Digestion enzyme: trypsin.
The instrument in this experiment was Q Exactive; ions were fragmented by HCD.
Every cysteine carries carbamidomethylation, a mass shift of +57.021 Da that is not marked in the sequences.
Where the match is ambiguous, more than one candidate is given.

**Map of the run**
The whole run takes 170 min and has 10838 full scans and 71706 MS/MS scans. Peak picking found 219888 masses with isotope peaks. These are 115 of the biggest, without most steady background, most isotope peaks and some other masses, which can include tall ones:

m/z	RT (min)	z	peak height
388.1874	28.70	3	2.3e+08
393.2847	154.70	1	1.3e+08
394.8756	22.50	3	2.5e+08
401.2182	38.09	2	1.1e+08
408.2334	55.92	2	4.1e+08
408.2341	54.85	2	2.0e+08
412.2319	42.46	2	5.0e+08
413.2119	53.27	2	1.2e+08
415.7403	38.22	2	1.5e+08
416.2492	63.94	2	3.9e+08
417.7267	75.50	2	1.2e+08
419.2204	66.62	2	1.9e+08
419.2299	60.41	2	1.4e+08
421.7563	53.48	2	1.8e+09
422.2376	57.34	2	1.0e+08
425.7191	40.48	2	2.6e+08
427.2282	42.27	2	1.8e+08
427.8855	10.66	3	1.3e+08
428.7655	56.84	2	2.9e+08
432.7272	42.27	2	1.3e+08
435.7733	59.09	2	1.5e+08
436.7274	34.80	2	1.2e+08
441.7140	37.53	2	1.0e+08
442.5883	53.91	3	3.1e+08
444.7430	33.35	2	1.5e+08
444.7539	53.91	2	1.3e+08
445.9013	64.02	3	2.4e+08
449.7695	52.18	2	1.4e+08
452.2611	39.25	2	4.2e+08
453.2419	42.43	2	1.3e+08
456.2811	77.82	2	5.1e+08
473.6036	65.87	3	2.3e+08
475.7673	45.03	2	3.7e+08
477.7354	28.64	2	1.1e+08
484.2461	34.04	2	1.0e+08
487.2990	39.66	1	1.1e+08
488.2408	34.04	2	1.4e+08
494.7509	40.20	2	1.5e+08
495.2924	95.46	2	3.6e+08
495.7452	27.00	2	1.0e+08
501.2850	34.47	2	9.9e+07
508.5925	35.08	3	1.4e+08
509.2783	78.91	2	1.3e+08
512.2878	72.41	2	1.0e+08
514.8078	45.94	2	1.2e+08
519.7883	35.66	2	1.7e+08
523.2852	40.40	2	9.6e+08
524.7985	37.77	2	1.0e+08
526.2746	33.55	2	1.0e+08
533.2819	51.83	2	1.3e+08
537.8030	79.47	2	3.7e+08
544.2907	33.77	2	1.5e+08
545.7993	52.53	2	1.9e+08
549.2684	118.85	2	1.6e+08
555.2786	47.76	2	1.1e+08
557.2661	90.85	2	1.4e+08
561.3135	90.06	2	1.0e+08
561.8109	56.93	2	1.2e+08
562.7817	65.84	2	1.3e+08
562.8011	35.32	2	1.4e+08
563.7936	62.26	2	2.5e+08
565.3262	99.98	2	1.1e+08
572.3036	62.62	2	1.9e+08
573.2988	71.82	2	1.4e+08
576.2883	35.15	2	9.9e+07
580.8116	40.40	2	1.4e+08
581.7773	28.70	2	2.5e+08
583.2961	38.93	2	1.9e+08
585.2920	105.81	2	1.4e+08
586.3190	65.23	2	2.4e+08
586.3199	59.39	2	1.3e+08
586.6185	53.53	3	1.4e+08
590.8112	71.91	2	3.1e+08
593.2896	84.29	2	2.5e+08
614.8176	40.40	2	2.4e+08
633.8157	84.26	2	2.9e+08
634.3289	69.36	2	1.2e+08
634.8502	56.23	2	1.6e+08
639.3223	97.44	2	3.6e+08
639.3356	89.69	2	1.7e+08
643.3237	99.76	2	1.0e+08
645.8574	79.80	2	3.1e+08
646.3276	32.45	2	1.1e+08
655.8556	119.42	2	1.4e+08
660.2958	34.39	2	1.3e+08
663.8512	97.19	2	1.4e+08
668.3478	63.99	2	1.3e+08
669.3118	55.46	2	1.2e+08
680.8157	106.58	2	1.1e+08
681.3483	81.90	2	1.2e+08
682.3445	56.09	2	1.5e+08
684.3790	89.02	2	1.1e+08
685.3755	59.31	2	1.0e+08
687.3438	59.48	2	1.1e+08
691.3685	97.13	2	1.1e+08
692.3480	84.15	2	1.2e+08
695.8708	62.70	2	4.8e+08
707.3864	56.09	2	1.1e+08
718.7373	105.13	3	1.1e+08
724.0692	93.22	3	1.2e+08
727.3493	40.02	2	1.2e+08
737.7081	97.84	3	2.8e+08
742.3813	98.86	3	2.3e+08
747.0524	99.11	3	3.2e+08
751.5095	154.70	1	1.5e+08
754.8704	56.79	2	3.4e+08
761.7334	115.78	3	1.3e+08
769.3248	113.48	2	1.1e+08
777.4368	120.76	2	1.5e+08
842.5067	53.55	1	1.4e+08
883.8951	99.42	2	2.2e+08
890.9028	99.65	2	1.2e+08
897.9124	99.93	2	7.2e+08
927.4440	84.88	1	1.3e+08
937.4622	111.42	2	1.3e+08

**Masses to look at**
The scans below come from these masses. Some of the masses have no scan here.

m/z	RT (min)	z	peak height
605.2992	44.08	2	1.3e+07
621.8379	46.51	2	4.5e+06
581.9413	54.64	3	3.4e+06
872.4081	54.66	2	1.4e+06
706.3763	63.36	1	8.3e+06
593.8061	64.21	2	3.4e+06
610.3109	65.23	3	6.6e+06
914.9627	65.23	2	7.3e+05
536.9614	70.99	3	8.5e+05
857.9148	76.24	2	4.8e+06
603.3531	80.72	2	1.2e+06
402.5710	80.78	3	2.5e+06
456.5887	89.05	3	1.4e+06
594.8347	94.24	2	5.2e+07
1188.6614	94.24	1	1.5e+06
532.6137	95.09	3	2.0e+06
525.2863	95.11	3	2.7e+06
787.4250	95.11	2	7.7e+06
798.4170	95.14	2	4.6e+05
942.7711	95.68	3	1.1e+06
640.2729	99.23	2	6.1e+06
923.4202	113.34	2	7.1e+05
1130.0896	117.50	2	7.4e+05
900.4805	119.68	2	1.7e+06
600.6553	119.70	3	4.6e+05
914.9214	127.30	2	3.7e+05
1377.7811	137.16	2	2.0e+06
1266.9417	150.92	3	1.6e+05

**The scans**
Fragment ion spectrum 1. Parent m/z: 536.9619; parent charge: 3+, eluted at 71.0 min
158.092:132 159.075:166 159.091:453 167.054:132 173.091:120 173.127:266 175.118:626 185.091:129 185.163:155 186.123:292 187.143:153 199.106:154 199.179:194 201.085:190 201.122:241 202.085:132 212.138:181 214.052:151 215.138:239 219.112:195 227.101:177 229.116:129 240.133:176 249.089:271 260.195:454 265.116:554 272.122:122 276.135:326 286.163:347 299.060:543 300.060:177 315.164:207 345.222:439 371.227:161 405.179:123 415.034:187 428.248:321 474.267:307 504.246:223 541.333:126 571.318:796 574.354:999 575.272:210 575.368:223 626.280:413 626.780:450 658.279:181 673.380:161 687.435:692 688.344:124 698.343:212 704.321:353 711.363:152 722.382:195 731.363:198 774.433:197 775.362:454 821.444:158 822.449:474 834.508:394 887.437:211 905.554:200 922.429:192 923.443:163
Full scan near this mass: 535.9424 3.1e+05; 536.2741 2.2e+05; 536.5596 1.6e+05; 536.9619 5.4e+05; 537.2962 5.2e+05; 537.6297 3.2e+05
Likeliest peptide: MKE[Methyl]TAEAFLGKEIK, speculative, 25%; MK[Methyl]ETAEAFLGKEIK, speculative, 10%
Too few site-determining ions to place the modification firmly.
Annotation, assuming the first:
  260.20 y2
  272.12 internal AEA
  315.16 internal GKE
  371.23 y3-H2O
  428.25 internal LGKE
  504.25 b4
  574.35 y5
  687.44 y6
  704.32 b6
  775.36 b7
  834.51 y7
  922.43 b8

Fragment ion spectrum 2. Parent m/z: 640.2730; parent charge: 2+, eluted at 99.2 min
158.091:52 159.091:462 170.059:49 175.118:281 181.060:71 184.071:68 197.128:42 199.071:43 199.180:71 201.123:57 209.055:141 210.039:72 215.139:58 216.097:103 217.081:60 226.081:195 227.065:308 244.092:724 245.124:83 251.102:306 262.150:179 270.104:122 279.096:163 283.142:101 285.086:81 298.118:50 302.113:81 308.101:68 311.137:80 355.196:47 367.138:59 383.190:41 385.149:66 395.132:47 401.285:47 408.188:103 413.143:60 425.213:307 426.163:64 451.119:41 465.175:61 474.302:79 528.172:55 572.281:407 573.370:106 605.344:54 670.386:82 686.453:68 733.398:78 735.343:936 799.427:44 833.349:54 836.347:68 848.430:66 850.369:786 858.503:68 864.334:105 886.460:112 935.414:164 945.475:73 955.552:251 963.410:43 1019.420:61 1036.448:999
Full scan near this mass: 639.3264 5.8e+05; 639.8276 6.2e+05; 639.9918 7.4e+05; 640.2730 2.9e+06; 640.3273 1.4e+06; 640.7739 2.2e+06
Likeliest peptide: DQWDYFYSR, firm, 99%
Annotation:
  158.09 y1-NH3
  159.09 imm(W)
  175.12 y1
  216.10 a2
  226.08 b2-H2O
  227.07 b2-NH3
  244.09 b2
  245.12 y2-NH3
  251.10 internal YS
  262.15 y2
  279.10 internal DY
  283.14 internal YF-CO
  302.11 internal WD
  311.14 internal YF
  408.19 y3-NH3
  413.14 b3-NH3
  425.21 y3
  426.16 internal DYF
  465.18 internal WDY
  528.17 b4-NH3
  572.28 y4
  735.34 y5
  833.35 y6-NH3
  850.37 y6
  1019.42 y7-NH3
  1036.45 y7

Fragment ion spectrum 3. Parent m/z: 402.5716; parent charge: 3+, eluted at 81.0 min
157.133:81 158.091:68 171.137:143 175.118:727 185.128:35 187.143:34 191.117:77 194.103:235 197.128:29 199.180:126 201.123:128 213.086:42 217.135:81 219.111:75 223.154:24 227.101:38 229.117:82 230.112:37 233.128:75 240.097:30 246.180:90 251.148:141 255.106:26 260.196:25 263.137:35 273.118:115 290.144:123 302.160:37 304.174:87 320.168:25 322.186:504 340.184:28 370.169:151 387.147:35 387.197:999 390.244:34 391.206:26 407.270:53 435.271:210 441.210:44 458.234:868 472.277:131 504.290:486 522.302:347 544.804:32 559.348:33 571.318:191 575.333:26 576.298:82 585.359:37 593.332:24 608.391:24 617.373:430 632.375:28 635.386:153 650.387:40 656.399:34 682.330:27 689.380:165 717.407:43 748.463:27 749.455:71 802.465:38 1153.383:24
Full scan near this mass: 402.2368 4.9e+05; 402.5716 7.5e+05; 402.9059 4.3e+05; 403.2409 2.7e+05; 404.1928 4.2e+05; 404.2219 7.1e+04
Likeliest peptide: ALHISIIAPDR, firm, 99%
Annotation:
  157.13 a2
  158.09 y1-NH3
  175.12 y1
  185.13 b2
  194.10 y3 2+
  201.12 internal IS
  213.09 internal PD
  223.15 internal LH-CO
  251.15 internal LH
  273.12 y2-NH3
  290.14 y2
  304.17 b3-H2O
  322.19 b3
  370.17 y3-NH3
  387.20 y3
  435.27 b4
  441.21 y4-NH3
  458.23 y4
  504.29 b5-H2O
  522.30 b5
  571.32 y5
  617.37 b6-H2O
  635.39 b6
  748.46 b7

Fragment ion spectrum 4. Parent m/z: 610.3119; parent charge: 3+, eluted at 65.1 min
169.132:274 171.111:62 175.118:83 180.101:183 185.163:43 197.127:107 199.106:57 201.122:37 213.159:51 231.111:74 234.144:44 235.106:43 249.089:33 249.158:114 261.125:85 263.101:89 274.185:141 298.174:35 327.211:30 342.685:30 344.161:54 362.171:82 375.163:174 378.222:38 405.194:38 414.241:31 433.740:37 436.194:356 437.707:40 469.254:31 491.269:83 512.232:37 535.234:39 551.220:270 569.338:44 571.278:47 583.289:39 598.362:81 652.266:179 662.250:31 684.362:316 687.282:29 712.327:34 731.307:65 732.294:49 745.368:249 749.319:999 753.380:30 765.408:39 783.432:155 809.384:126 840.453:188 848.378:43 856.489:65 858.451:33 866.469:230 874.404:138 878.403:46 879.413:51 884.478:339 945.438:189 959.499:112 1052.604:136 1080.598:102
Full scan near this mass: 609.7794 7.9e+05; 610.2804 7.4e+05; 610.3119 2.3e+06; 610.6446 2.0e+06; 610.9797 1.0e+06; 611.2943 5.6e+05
Likeliest peptide: IGRIEDVTPVPTDCTR, firm, 99%
Annotation:
  169.13 internal PV-CO
  171.11 b2
  175.12 y1
  197.13 internal PV
  199.11 internal TP
  201.12 internal VT
  298.17 internal VTP
  327.21 b3
  342.69 b6 2+
  375.16 y6 2+
  433.74 b8-H2O 2+
  436.19 y3
  491.27 b9 2+
  551.22 y4
  569.34 b5
  652.27 y5
  684.36 b6
  731.31 y6-H2O
  732.29 y6-NH3
  749.32 y6
  783.43 b7
  866.47 b8-H2O
  884.48 b8
  945.44 y8
  1052.60 a10
  1080.60 b10

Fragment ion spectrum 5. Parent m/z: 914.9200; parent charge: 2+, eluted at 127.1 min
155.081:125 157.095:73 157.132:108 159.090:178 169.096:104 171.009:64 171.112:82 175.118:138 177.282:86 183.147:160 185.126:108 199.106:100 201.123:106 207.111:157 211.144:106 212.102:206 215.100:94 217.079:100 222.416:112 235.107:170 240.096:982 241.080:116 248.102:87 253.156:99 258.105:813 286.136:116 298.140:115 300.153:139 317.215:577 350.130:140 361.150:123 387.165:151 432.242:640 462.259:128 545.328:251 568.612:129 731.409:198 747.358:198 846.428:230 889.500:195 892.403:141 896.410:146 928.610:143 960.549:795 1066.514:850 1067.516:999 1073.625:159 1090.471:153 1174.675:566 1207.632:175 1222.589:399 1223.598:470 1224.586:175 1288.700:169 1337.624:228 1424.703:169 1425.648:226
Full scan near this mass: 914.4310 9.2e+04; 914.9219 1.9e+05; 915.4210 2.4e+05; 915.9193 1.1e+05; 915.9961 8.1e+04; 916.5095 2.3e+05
Likeliest peptide: EQFSDGVGYDWIDGLK, firm, 99%
Annotation:
  157.10 internal GV
  159.09 imm(W)
  171.11 internal GL
  207.11 internal FS-CO
  235.11 internal FS
  240.10 b2-H2O
  241.08 b2-NH3
  258.11 b2
  286.14 internal IDG
  317.22 y3
  350.13 internal FSD
  387.17 b3-H2O
  432.24 y4
  545.33 y5
  731.41 y6
  846.43 y7
  1066.51 y9
  1067.52 y9 M+1
  1222.59 y11
  1223.60 y11 M+1
  1337.62 y12

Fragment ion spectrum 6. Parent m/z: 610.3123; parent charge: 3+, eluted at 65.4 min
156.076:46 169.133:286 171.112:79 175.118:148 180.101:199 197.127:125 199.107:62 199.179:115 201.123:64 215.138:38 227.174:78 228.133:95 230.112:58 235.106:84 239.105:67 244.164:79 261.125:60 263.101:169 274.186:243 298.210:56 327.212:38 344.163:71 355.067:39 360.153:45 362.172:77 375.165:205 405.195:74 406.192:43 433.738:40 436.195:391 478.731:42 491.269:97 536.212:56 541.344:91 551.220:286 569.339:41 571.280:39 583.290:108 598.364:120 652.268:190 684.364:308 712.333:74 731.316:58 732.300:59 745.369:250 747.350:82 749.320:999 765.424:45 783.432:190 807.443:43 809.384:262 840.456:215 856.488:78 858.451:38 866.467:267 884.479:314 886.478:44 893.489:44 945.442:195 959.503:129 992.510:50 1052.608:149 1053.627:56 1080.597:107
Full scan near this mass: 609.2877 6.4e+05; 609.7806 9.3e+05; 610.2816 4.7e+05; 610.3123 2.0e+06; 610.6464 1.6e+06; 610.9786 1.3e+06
The same precursor as scan 4 and at about the same time. Shared peaks include scan 4's b10, y1, y3, y4, y5, y6, y6 2+ and y8.
Likeliest peptide: IGRIEDVTPVPTDCTR, firm, 99%
Annotation:
  169.13 internal PV-CO
  171.11 b2
  175.12 y1
  197.13 internal PV
  199.11 internal TP
  201.12 internal VT
  327.21 b3
  375.17 y6 2+
  433.74 b8-H2O 2+
  436.20 y3
  491.27 b9 2+
  541.34 a5
  551.22 y4
  569.34 b5
  652.27 y5
  684.36 b6
  731.32 y6-H2O
  732.30 y6-NH3
  749.32 y6
  765.42 b7-H2O
  783.43 b7
  856.49 a8
  866.47 b8-H2O
  884.48 b8
  945.44 y8
  1052.61 a10
  1080.60 b10

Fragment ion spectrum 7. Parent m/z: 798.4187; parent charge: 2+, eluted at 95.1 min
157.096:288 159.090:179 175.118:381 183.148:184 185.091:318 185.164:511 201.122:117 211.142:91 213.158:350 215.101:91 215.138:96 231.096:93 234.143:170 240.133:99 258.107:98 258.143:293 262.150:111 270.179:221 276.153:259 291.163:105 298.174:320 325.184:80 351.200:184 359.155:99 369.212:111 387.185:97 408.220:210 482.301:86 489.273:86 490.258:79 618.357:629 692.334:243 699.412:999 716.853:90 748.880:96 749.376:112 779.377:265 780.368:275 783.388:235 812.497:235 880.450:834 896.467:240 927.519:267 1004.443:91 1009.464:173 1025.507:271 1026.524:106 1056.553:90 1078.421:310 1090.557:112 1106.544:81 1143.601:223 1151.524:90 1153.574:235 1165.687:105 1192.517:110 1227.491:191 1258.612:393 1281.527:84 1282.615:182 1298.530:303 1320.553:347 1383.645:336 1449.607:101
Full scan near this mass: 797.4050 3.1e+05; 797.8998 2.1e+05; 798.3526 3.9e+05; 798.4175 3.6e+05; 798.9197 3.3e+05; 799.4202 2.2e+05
Likeliest peptide: no reliable match

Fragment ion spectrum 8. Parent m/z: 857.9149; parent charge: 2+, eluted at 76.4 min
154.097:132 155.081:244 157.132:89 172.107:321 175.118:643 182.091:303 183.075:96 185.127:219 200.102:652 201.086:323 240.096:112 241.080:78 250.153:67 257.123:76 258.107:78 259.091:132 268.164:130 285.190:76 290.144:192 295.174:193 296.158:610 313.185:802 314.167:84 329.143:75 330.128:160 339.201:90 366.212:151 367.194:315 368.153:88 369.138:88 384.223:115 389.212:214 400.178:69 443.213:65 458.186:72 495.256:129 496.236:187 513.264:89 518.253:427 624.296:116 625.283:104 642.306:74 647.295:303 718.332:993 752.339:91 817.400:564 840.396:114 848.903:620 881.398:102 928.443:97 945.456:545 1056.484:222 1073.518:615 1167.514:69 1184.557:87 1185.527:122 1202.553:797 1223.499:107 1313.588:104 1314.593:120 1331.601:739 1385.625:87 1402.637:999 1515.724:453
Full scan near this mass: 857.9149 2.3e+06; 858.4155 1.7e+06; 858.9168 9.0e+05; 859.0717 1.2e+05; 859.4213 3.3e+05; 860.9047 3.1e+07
Likeliest peptide: QALAEEQQVAEEVDR, firm, 99%
Annotation:
  157.13 internal AL-CO
  172.11 a2
  175.12 y1
  182.09 b2-H2O
  183.08 b2-NH3
  185.13 internal AL
  200.10 b2
  201.09 internal AE
  240.10 internal EQ-H2O
  241.08 internal EE-H2O
  257.12 internal QQ
  258.11 internal EQ
  259.09 internal EE
  285.19 a3
  290.14 y2
  295.17 b3-H2O
  296.16 b3-NH3
  313.19 b3
  314.17 internal LAE
  330.13 internal AEE
  366.21 b4-H2O
  367.19 b4-NH3
  384.22 b4
  389.21 y3
  443.21 internal LAEE
  458.19 internal AEEQ
  495.26 b5-H2O
  496.24 b5-NH3
  513.26 b5
  518.25 y4
  624.30 b6-H2O
  625.28 b6-NH3
  642.31 b6
  647.30 y5
  718.33 y6
  817.40 y7
  848.90 precursor-H2O 2+
  881.40 b8-NH3
  945.46 y8
  1056.48 y9-NH3
  1073.52 y9
  1184.56 y10-H2O
  1185.53 y10-NH3
  1202.55 y10
  1313.59 y11-H2O
  1314.59 y11-H2O M+1
  1331.60 y11
  1402.64 y12
  1515.72 y13

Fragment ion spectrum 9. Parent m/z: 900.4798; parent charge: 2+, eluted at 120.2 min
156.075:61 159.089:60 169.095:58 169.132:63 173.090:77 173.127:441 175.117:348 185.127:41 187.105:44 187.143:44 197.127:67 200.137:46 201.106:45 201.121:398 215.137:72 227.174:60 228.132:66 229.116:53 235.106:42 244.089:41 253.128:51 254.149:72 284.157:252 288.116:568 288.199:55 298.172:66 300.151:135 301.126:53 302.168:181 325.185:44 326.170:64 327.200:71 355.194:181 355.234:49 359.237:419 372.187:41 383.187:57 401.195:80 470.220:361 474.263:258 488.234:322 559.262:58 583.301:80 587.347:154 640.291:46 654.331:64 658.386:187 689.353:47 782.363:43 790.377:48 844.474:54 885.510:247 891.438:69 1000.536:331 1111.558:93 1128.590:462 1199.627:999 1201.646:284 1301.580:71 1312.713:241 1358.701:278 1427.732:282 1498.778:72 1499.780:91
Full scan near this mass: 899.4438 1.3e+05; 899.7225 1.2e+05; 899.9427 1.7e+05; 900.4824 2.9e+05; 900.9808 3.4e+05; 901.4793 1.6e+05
Likeliest peptide: SLTADIAQDNLAIDALR, firm, 99%
Annotation:
  173.09 internal TA
  173.13 a2
  175.12 y1
  185.13 internal IA
  187.14 internal LT-CO
  197.13 internal LT-H2O
  200.14 internal NL-CO
  201.12 b2
  215.14 internal LT
  228.13 internal NL
  229.12 internal DI
  244.09 internal QD
  284.16 b3-H2O
  288.12 internal TAD
  288.20 y2
  300.15 internal ADI
  302.17 b3
  355.19 b4-H2O
  359.24 y3
  470.22 b5-H2O
  474.26 y4
  488.23 b5
  583.30 b6-H2O
  587.35 y5
  658.39 y6
  885.51 y8
  1000.54 y9
  1111.56 y10-NH3
  1128.59 y10
  1199.63 y11
  1312.71 y12
  1427.73 y13
  1498.78 y14
  1499.78 y14 M+1

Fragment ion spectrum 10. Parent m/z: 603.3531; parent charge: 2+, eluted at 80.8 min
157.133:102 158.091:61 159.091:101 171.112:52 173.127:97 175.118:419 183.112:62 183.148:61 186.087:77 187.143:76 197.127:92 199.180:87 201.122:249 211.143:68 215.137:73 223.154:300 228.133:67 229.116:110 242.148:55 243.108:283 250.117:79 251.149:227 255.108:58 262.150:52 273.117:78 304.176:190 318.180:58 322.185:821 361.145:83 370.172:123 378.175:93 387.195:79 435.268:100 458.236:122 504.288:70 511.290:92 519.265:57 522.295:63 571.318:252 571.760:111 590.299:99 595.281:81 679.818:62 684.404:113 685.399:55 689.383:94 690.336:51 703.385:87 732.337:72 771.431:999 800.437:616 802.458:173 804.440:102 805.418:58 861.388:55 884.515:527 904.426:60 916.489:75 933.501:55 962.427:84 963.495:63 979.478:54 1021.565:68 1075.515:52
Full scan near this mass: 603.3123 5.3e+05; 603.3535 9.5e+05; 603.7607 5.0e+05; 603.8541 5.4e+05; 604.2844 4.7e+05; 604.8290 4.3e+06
Same neutral mass as scan 3, at another charge and at about the same time. The peaks in common include that scan's b3, b4, b5, y1, y3, y4 and y5.
Likeliest peptide: ALHISIIAPDR, firm, 99%
Annotation:
  157.13 a2
  158.09 y1-NH3
  173.13 internal IS-CO
  175.12 y1
  183.11 internal IS-H2O
  201.12 internal IS
  223.15 internal LH-CO
  251.15 internal LH
  273.12 y2-NH3
  304.18 b3-H2O
  322.19 b3
  370.17 y3-NH3
  387.20 y3
  435.27 b4
  458.24 y4
  504.29 b5-H2O
  511.29 y9 2+
  522.30 b5
  571.32 y5
  684.40 y6
  771.43 y7
  884.52 y8
  1021.57 y9

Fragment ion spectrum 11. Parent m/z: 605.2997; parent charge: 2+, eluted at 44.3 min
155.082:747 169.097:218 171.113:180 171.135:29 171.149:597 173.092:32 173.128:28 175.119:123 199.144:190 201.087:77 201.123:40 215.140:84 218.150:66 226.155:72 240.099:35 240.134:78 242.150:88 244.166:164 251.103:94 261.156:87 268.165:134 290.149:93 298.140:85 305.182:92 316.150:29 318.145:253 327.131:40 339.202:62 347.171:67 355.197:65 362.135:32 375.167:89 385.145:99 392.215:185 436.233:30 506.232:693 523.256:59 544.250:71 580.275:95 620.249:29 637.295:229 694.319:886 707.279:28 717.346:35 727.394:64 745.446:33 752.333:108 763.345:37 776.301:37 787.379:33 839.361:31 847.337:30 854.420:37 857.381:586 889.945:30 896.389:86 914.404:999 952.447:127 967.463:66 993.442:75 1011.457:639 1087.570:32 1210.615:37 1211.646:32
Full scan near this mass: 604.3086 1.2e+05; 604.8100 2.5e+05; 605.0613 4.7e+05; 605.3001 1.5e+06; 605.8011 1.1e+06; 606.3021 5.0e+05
Likeliest peptide: VVPGYGGGMSSAK, firm, 99%
Annotation:
  155.08 internal PG
  171.15 a2
  199.14 b2
  201.12 y2-NH3
  218.15 y2
  305.18 y3
  318.15 internal PGY
  375.17 internal PGYG
  392.22 y4
  506.23 y11 2+
  523.26 y5
  580.28 y6
  637.30 y7
  694.32 y8
  857.38 y9
  896.39 y10-H2O
  914.40 y10
  993.44 y11-H2O
  1011.46 y11

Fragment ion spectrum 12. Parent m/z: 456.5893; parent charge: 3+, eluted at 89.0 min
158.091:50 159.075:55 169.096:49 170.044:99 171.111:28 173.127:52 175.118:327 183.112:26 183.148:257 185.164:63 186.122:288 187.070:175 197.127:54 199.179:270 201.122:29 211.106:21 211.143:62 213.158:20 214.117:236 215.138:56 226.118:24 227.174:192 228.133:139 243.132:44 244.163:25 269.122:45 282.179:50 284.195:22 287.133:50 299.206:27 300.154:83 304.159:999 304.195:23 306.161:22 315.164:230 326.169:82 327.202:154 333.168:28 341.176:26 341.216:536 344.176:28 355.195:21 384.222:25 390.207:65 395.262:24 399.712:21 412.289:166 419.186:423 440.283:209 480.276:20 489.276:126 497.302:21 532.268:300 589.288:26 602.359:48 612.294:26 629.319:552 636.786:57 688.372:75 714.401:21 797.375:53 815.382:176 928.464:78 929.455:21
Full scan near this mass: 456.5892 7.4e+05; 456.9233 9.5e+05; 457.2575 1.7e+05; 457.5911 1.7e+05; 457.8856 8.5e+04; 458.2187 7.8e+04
Likeliest peptide: no peptide assigned

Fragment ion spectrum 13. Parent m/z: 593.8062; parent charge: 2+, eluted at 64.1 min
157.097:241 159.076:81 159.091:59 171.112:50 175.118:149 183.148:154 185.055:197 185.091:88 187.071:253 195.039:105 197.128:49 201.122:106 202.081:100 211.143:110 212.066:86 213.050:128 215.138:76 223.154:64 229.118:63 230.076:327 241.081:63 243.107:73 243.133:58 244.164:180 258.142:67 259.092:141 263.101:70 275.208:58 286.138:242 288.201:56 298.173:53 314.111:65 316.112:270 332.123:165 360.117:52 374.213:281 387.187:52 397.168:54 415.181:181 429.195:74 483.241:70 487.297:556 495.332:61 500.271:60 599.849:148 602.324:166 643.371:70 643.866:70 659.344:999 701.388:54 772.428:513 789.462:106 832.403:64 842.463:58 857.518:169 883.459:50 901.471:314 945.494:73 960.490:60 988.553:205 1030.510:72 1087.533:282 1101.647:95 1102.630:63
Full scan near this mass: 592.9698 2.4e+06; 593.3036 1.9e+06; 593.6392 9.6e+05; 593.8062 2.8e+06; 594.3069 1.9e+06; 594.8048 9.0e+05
Likeliest peptide: VGEELGDIGAAR, firm, 99%
Annotation:
  157.10 b2
  159.08 internal GE-CO
  171.11 internal LG
  175.12 y1
  187.07 internal GE
  201.12 internal DI-CO
  215.14 internal EL-CO
  229.12 internal DI
  241.08 internal EE-H2O
  243.13 internal EL
  258.14 a3
  259.09 internal EE
  286.14 b3
  316.11 internal GEE
  374.21 y4
  387.19 a4
  397.17 b4-H2O
  415.18 b4
  429.20 internal GEEL
  487.30 y5
  602.32 y6
  659.34 y7
  772.43 y8
  883.46 y9-H2O
  901.47 y9
  1030.51 y10
  1087.53 y11

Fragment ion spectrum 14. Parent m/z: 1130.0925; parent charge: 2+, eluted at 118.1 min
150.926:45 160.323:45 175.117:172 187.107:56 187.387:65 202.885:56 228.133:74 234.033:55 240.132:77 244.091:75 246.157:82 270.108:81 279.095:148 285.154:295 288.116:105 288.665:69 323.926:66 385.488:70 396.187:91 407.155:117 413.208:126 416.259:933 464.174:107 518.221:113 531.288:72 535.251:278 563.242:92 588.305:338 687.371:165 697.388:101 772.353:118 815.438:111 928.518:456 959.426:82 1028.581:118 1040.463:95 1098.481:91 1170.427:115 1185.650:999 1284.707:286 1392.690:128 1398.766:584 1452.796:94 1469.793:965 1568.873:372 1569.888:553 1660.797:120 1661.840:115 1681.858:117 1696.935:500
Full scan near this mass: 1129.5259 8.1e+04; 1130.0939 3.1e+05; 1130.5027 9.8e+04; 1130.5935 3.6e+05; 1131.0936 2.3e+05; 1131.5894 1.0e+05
Likeliest peptide: YDQGVQVANVGTVLQVGDGIAR, firm, 99%
Annotation:
  175.12 y1
  228.13 internal VQ
  244.09 internal DQ
  246.16 y2
  279.10 b2
  285.15 internal QGV
  407.16 b3
  413.21 internal QGVQ
  416.26 y4
  464.17 b4
  531.29 y5
  535.25 a5
  563.24 b5
  588.31 y6
  687.37 y7
  772.35 b7-H2O
  815.44 y8
  928.52 y9
  1185.65 y12
  1284.71 y13
  1398.77 y14
  1452.80 y15-NH3
  1469.79 y15
  1568.87 y16
  1569.89 y16 M+1
  1696.94 y17

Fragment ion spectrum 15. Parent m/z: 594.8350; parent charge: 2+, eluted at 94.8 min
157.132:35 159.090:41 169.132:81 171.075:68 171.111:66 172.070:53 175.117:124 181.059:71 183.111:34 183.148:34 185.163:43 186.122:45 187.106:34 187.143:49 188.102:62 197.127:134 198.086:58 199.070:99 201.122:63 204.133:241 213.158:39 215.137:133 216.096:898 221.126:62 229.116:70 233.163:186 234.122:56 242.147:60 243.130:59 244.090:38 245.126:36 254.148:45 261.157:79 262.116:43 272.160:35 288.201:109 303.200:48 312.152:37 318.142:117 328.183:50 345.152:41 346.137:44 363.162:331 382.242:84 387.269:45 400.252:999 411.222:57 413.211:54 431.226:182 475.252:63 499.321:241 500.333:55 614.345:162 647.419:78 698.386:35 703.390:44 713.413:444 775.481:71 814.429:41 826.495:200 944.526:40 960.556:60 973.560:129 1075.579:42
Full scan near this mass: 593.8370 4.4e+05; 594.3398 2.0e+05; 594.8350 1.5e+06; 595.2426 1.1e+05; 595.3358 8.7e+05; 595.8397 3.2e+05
Likeliest peptide: TNFIVDVPVGK, firm, 99%
Annotation:
  169.13 internal VP-CO
  185.16 internal IV-CO
  186.12 y2-H2O
  187.11 y2-NH3
  188.10 a2
  197.13 internal VP
  198.09 b2-H2O
  199.07 b2-NH3
  204.13 y2
  213.16 internal IV
  216.10 b2
  233.16 internal FI-CO
  234.12 internal NF-CO
  254.15 internal PVG
  261.16 internal FI
  262.12 internal NF
  303.20 y3
  312.15 internal DVP
  328.18 internal IVD
  345.15 b3-H2O
  346.14 b3-NH3
  363.16 b3
  382.24 y4-H2O
  400.25 y4
  411.22 internal VDVP
  475.25 internal FIVD
  499.32 y5
  614.35 y6
  713.41 y7
  826.50 y8
  973.56 y9

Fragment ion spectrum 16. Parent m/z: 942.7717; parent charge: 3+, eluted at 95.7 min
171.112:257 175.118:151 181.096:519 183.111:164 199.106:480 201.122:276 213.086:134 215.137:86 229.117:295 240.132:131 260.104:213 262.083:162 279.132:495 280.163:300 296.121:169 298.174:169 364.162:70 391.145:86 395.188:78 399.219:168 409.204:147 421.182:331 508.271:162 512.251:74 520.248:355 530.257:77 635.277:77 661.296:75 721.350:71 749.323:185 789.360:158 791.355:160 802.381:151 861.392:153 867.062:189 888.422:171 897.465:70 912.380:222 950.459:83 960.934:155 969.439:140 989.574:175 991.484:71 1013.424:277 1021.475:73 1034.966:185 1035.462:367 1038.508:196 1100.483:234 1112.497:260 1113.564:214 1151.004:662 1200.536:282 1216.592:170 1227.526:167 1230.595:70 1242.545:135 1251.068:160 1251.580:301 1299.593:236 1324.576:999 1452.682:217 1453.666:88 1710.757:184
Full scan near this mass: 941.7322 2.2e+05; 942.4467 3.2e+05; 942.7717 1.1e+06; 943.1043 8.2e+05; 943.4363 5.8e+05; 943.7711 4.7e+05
Likeliest peptide: none found

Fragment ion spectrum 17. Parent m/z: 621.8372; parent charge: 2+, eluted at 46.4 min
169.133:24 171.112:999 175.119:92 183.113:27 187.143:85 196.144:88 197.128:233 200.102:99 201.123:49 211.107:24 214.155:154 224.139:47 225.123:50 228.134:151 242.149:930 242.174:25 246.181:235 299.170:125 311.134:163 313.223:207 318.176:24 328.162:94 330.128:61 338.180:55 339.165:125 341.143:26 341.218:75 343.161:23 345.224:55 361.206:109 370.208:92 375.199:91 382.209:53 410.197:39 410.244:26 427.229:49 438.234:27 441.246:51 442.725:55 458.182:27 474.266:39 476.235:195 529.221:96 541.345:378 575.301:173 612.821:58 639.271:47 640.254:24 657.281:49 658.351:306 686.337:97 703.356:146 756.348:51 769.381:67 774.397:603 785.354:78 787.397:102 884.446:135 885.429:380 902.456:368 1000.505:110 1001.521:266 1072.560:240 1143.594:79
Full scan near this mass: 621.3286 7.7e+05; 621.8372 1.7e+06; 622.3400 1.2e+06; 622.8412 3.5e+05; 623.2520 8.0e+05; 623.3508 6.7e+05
Likeliest peptide: VAAVQAQVDDVK, firm, 99%
Annotation:
  171.11 b2
  200.10 internal QA
  214.16 a3
  224.14 b3-H2O
  228.13 internal VQ
  242.15 b3
  246.18 y2
  299.17 internal AVQ
  313.22 a4
  328.16 internal QAQ
  330.13 internal VDD
  341.22 b4
  343.16 internal QVD
  361.21 y3
  370.21 internal AAVQ
  427.23 internal VQAQ
  442.73 y8-H2O 2+
  476.24 y4
  575.30 y5
  686.34 y6-NH3
  703.36 y6
  774.40 y7
  884.45 y8-H2O
  885.43 y8-NH3
  902.46 y8
  1001.52 y9
  1072.56 y10
  1143.59 y11

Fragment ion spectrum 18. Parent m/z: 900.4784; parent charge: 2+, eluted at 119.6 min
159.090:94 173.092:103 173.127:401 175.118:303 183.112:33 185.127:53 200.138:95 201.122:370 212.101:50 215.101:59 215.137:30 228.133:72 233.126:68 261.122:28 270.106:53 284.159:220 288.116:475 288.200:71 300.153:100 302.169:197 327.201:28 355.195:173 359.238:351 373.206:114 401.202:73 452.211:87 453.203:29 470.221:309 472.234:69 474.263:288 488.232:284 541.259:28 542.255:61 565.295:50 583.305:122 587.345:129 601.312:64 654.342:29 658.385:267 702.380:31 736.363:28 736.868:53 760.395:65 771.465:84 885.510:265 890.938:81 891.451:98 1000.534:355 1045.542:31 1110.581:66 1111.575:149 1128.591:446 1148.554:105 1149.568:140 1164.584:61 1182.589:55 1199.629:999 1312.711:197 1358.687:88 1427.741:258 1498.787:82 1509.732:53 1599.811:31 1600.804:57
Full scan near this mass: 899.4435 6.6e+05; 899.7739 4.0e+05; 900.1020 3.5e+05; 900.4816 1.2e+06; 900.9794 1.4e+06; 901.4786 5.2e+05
Same precursor as scan 9. The peaks in common include that scan's y6, y8, y9, y10, y11, y12, y13 and y14.
Likeliest peptide: SLTADIAQDNLAIDALR, firm, 99%
Annotation:
  173.09 internal TA
  173.13 a2
  175.12 y1
  183.11 b2-H2O
  185.13 internal IA
  200.14 internal NL-CO
  201.12 b2
  215.14 internal LT
  228.13 internal NL
  270.11 internal TAD-H2O
  284.16 b3-H2O
  288.12 internal TAD
  288.20 y2
  300.15 internal ADI
  302.17 b3
  355.20 b4-H2O
  359.24 y3
  373.21 b4
  401.20 internal LTAD
  470.22 b5-H2O
  474.26 y4
  488.23 b5
  583.31 b6-H2O
  587.35 y5
  601.31 b6
  654.34 b7-H2O
  658.39 y6
  771.47 y7
  885.51 y8
  1000.53 y9
  1110.58 y10-H2O
  1111.58 y10-NH3
  1128.59 y10
  1199.63 y11
  1312.71 y12
  1427.74 y13
  1498.79 y14
  1599.81 y15
  1600.80 y15 M+1

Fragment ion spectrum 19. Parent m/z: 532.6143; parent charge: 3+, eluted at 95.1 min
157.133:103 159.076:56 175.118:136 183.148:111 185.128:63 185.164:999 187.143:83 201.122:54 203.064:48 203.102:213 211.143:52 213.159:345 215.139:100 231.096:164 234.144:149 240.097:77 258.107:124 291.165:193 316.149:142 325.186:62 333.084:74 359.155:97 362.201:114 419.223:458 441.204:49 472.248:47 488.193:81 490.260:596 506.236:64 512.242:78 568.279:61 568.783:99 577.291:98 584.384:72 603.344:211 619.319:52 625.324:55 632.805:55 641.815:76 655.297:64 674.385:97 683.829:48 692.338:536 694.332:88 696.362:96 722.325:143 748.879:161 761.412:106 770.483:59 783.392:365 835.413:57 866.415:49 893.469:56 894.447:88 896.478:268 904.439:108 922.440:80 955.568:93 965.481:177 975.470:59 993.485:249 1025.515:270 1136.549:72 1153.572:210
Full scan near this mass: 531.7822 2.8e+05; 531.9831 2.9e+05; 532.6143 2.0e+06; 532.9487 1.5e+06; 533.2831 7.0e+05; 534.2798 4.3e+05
Likeliest peptide: VLTEQELSALAGAGSK + a sodium ion in place of a proton (+21.982 Da) (site open), good, 90%
Annotation:
  157.13 internal AL-CO
  159.08 internal SA
  185.13 internal AL
  185.16 a2
  187.14 internal LT-CO
  201.12 internal LS
  203.10 internal TE-CO
  213.16 b2
  215.14 internal LT
  231.10 internal TE
  234.14 y2
  240.10 internal EQ-H2O
  258.11 internal EQ
  291.17 y3
  359.16 internal TEQ
  362.20 y4
  419.22 y5
  472.25 y6-H2O
  490.26 y6
  568.28 y12-H2O 2+
  568.78 y12-NH3 2+
  577.29 y12 2+
  603.34 y7
  632.81 y13-H2O 2+
  641.82 y13 2+
  674.39 y8
  683.83 y14-NH3 2+
  692.34 y14 2+
  694.33 a6
  722.33 b6
  748.88 y15 2+
  761.41 y9
  835.41 b7
  894.45 a8
  904.44 b8-H2O
  922.44 b8
  965.48 a9
  975.47 b9-H2O
  993.49 b9
  1025.52 y11
  1136.55 y12-NH3
  1153.57 y12

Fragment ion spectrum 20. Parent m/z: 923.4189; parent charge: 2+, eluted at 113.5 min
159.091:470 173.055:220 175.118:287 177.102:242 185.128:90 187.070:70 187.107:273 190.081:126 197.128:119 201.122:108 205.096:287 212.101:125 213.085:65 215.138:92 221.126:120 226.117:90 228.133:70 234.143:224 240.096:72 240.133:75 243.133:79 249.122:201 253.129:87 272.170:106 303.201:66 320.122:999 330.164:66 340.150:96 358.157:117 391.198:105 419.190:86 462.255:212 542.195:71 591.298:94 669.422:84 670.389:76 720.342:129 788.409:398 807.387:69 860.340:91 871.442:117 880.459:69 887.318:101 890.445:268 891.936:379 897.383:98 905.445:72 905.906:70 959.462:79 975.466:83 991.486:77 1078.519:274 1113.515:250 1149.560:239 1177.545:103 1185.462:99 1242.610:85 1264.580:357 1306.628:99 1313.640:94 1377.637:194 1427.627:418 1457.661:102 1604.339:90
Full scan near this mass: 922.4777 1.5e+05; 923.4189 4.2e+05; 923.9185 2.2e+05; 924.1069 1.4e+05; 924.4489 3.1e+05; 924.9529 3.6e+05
Likeliest peptide: GFDVYDASTGIEEDISK, firm, 99%
Annotation:
  177.10 a2
  205.10 b2
  234.14 y2
  320.12 b3
  340.15 internal EDI-H2O
  358.16 internal EDI
  391.20 a4
  419.19 b4
  462.26 y4
  591.30 y5
  720.34 y6
  890.45 y8
  991.49 y9
  1078.52 y10
  1149.56 y11
  1264.58 y12
  1427.63 y13

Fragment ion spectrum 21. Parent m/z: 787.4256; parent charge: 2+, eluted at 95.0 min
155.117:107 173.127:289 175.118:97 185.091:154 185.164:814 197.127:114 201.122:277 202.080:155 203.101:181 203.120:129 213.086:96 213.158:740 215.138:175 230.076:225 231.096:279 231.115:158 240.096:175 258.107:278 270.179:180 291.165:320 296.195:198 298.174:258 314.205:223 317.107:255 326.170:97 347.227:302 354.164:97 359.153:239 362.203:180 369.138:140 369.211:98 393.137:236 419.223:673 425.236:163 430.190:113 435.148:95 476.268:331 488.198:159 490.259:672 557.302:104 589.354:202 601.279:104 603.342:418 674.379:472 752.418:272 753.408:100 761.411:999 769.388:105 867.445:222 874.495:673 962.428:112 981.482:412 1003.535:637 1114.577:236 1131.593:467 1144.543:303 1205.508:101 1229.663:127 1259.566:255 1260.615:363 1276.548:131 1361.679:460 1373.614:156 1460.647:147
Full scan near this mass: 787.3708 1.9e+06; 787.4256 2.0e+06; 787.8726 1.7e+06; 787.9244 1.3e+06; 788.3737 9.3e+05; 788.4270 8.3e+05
Compared with scan 19, the neutral mass is about 21.98 Da lighter. The peaks in common include scan 19's b2, y3, y4, y5, y6, y7, y8 and y9. Shifted by that mass: that scan's y11 to 1003.54, y12 to 1131.59.
Likeliest peptide: VLTEQELSALAGAGSK, firm, 99%
Annotation:
  173.13 internal LS-CO
  185.16 a2
  197.13 internal LT-H2O
  201.12 internal LS
  203.10 internal TE-CO
  213.09 internal TE-H2O
  213.16 b2
  215.14 internal LT
  231.10 internal TE
  240.10 internal EQ-H2O
  258.11 internal EQ
  291.17 y3
  296.20 b3-H2O
  314.21 b3
  359.15 internal TEQ
  362.20 y4
  419.22 y5
  425.24 b4-H2O
  488.20 internal TEQE
  490.26 y6
  603.34 y7
  674.38 y8
  761.41 y9
  874.50 y10
  1003.54 y11
  1114.58 y12-NH3
  1131.59 y12
  1361.68 y14

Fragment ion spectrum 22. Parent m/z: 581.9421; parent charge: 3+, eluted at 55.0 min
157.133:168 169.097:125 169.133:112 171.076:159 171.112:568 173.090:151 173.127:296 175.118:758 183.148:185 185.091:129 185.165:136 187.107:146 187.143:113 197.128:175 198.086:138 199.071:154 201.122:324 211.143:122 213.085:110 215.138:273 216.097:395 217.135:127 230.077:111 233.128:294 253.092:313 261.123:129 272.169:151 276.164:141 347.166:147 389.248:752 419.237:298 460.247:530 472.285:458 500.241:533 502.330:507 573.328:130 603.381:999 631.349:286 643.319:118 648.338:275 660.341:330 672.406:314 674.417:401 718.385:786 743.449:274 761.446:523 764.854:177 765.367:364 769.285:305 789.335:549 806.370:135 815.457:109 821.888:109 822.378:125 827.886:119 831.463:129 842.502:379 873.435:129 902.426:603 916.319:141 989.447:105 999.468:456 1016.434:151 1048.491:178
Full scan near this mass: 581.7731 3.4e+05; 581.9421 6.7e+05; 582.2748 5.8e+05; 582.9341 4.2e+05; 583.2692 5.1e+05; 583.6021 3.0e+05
Likeliest peptide: TNDQAGDGTTSATILTR with a sodium ion in place of a proton (+21.982 Da); the site is not settled, good, 90%
Annotation:
  175.12 y1
  198.09 b2-H2O
  199.07 b2-NH3
  216.10 b2
  276.16 y2
  389.25 y3
  502.33 y4
  603.38 y5
  643.32 y13 2+
  674.42 y6
  743.45 y7-H2O
  761.45 y7
  764.85 y15 2+
  821.89 y16 2+

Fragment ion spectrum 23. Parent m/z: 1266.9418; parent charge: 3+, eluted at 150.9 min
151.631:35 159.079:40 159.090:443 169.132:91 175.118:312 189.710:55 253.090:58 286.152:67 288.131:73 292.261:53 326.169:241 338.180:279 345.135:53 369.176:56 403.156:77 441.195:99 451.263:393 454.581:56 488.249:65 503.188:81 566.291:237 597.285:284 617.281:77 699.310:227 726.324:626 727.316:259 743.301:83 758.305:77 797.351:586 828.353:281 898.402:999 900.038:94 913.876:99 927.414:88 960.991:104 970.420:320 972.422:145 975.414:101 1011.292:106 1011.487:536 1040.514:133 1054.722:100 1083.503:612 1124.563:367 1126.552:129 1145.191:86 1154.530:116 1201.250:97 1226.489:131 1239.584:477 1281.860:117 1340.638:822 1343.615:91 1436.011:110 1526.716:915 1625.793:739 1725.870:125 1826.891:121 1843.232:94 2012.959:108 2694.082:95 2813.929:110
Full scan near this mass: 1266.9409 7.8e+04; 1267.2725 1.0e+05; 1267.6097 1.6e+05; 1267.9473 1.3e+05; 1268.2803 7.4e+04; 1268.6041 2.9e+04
Likeliest peptide: GVDPVECAAAIAGESSTATWTVVWTDLLTACDLYR, firm, 99%
Annotation:
  159.09 imm(W)
  175.12 y1
  286.15 internal VW
  288.13 internal TW
  326.17 internal PVE
  338.18 y2
  345.14 internal AGES
  369.18 b4
  403.16 internal WTD
  441.20 y7-NH3 2+
  451.26 y3
  488.25 internal TWTV
  566.29 y4
  597.29 b6
  726.32 y5
  797.35 y6
  828.35 b8
  898.40 y7
  970.42 b10
  1011.49 y8
  1083.50 b11
  1124.56 y9
  1126.55 a12
  1154.53 b12
  1239.58 y10
  1340.64 y11
  1526.72 y12
  1625.79 y13

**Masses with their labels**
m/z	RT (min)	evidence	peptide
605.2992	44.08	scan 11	VVPGYGGGMSSAK
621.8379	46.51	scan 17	VAAVQAQVDDVK
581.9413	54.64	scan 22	TNDQAGDGTTSATILTR plus a sodium ion in place of a proton (+21.982 Da), site not determined
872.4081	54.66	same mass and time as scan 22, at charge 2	TNDQAGDGTTSATILTR with a sodium ion in place of a proton (+21.982 Da); the site is not settled
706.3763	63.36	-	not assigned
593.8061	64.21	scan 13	VGEELGDIGAAR
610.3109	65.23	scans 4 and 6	IGRIEDVTPVPTDCTR
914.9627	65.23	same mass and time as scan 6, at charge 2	IGRIEDVTPVPTDCTR
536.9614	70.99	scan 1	MKE[Methyl]TAEAFLGKEIK (only a guess)
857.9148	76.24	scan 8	QALAEEQQVAEEVDR
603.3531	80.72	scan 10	ALHISIIAPDR
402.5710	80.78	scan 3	ALHISIIAPDR
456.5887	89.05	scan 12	not assigned
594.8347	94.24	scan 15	TNFIVDVPVGK
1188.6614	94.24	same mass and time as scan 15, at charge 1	TNFIVDVPVGK
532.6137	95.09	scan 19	VLTEQELSALAGAGSK + a sodium ion in place of a proton (+21.982 Da) (site open)
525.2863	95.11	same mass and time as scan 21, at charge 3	VLTEQELSALAGAGSK
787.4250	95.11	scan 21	VLTEQELSALAGAGSK
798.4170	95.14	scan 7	not assigned
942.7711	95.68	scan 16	not assigned
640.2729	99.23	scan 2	DQWDYFYSR
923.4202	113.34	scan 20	GFDVYDASTGIEEDISK
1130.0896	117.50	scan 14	YDQGVQVANVGTVLQVGDGIAR
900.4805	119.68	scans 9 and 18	SLTADIAQDNLAIDALR
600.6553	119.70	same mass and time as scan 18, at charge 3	SLTADIAQDNLAIDALR
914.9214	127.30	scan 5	EQFSDGVGYDWIDGLK
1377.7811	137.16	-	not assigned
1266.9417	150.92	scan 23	GVDPVECAAAIAGESSTATWTVVWTDLLTACDLYR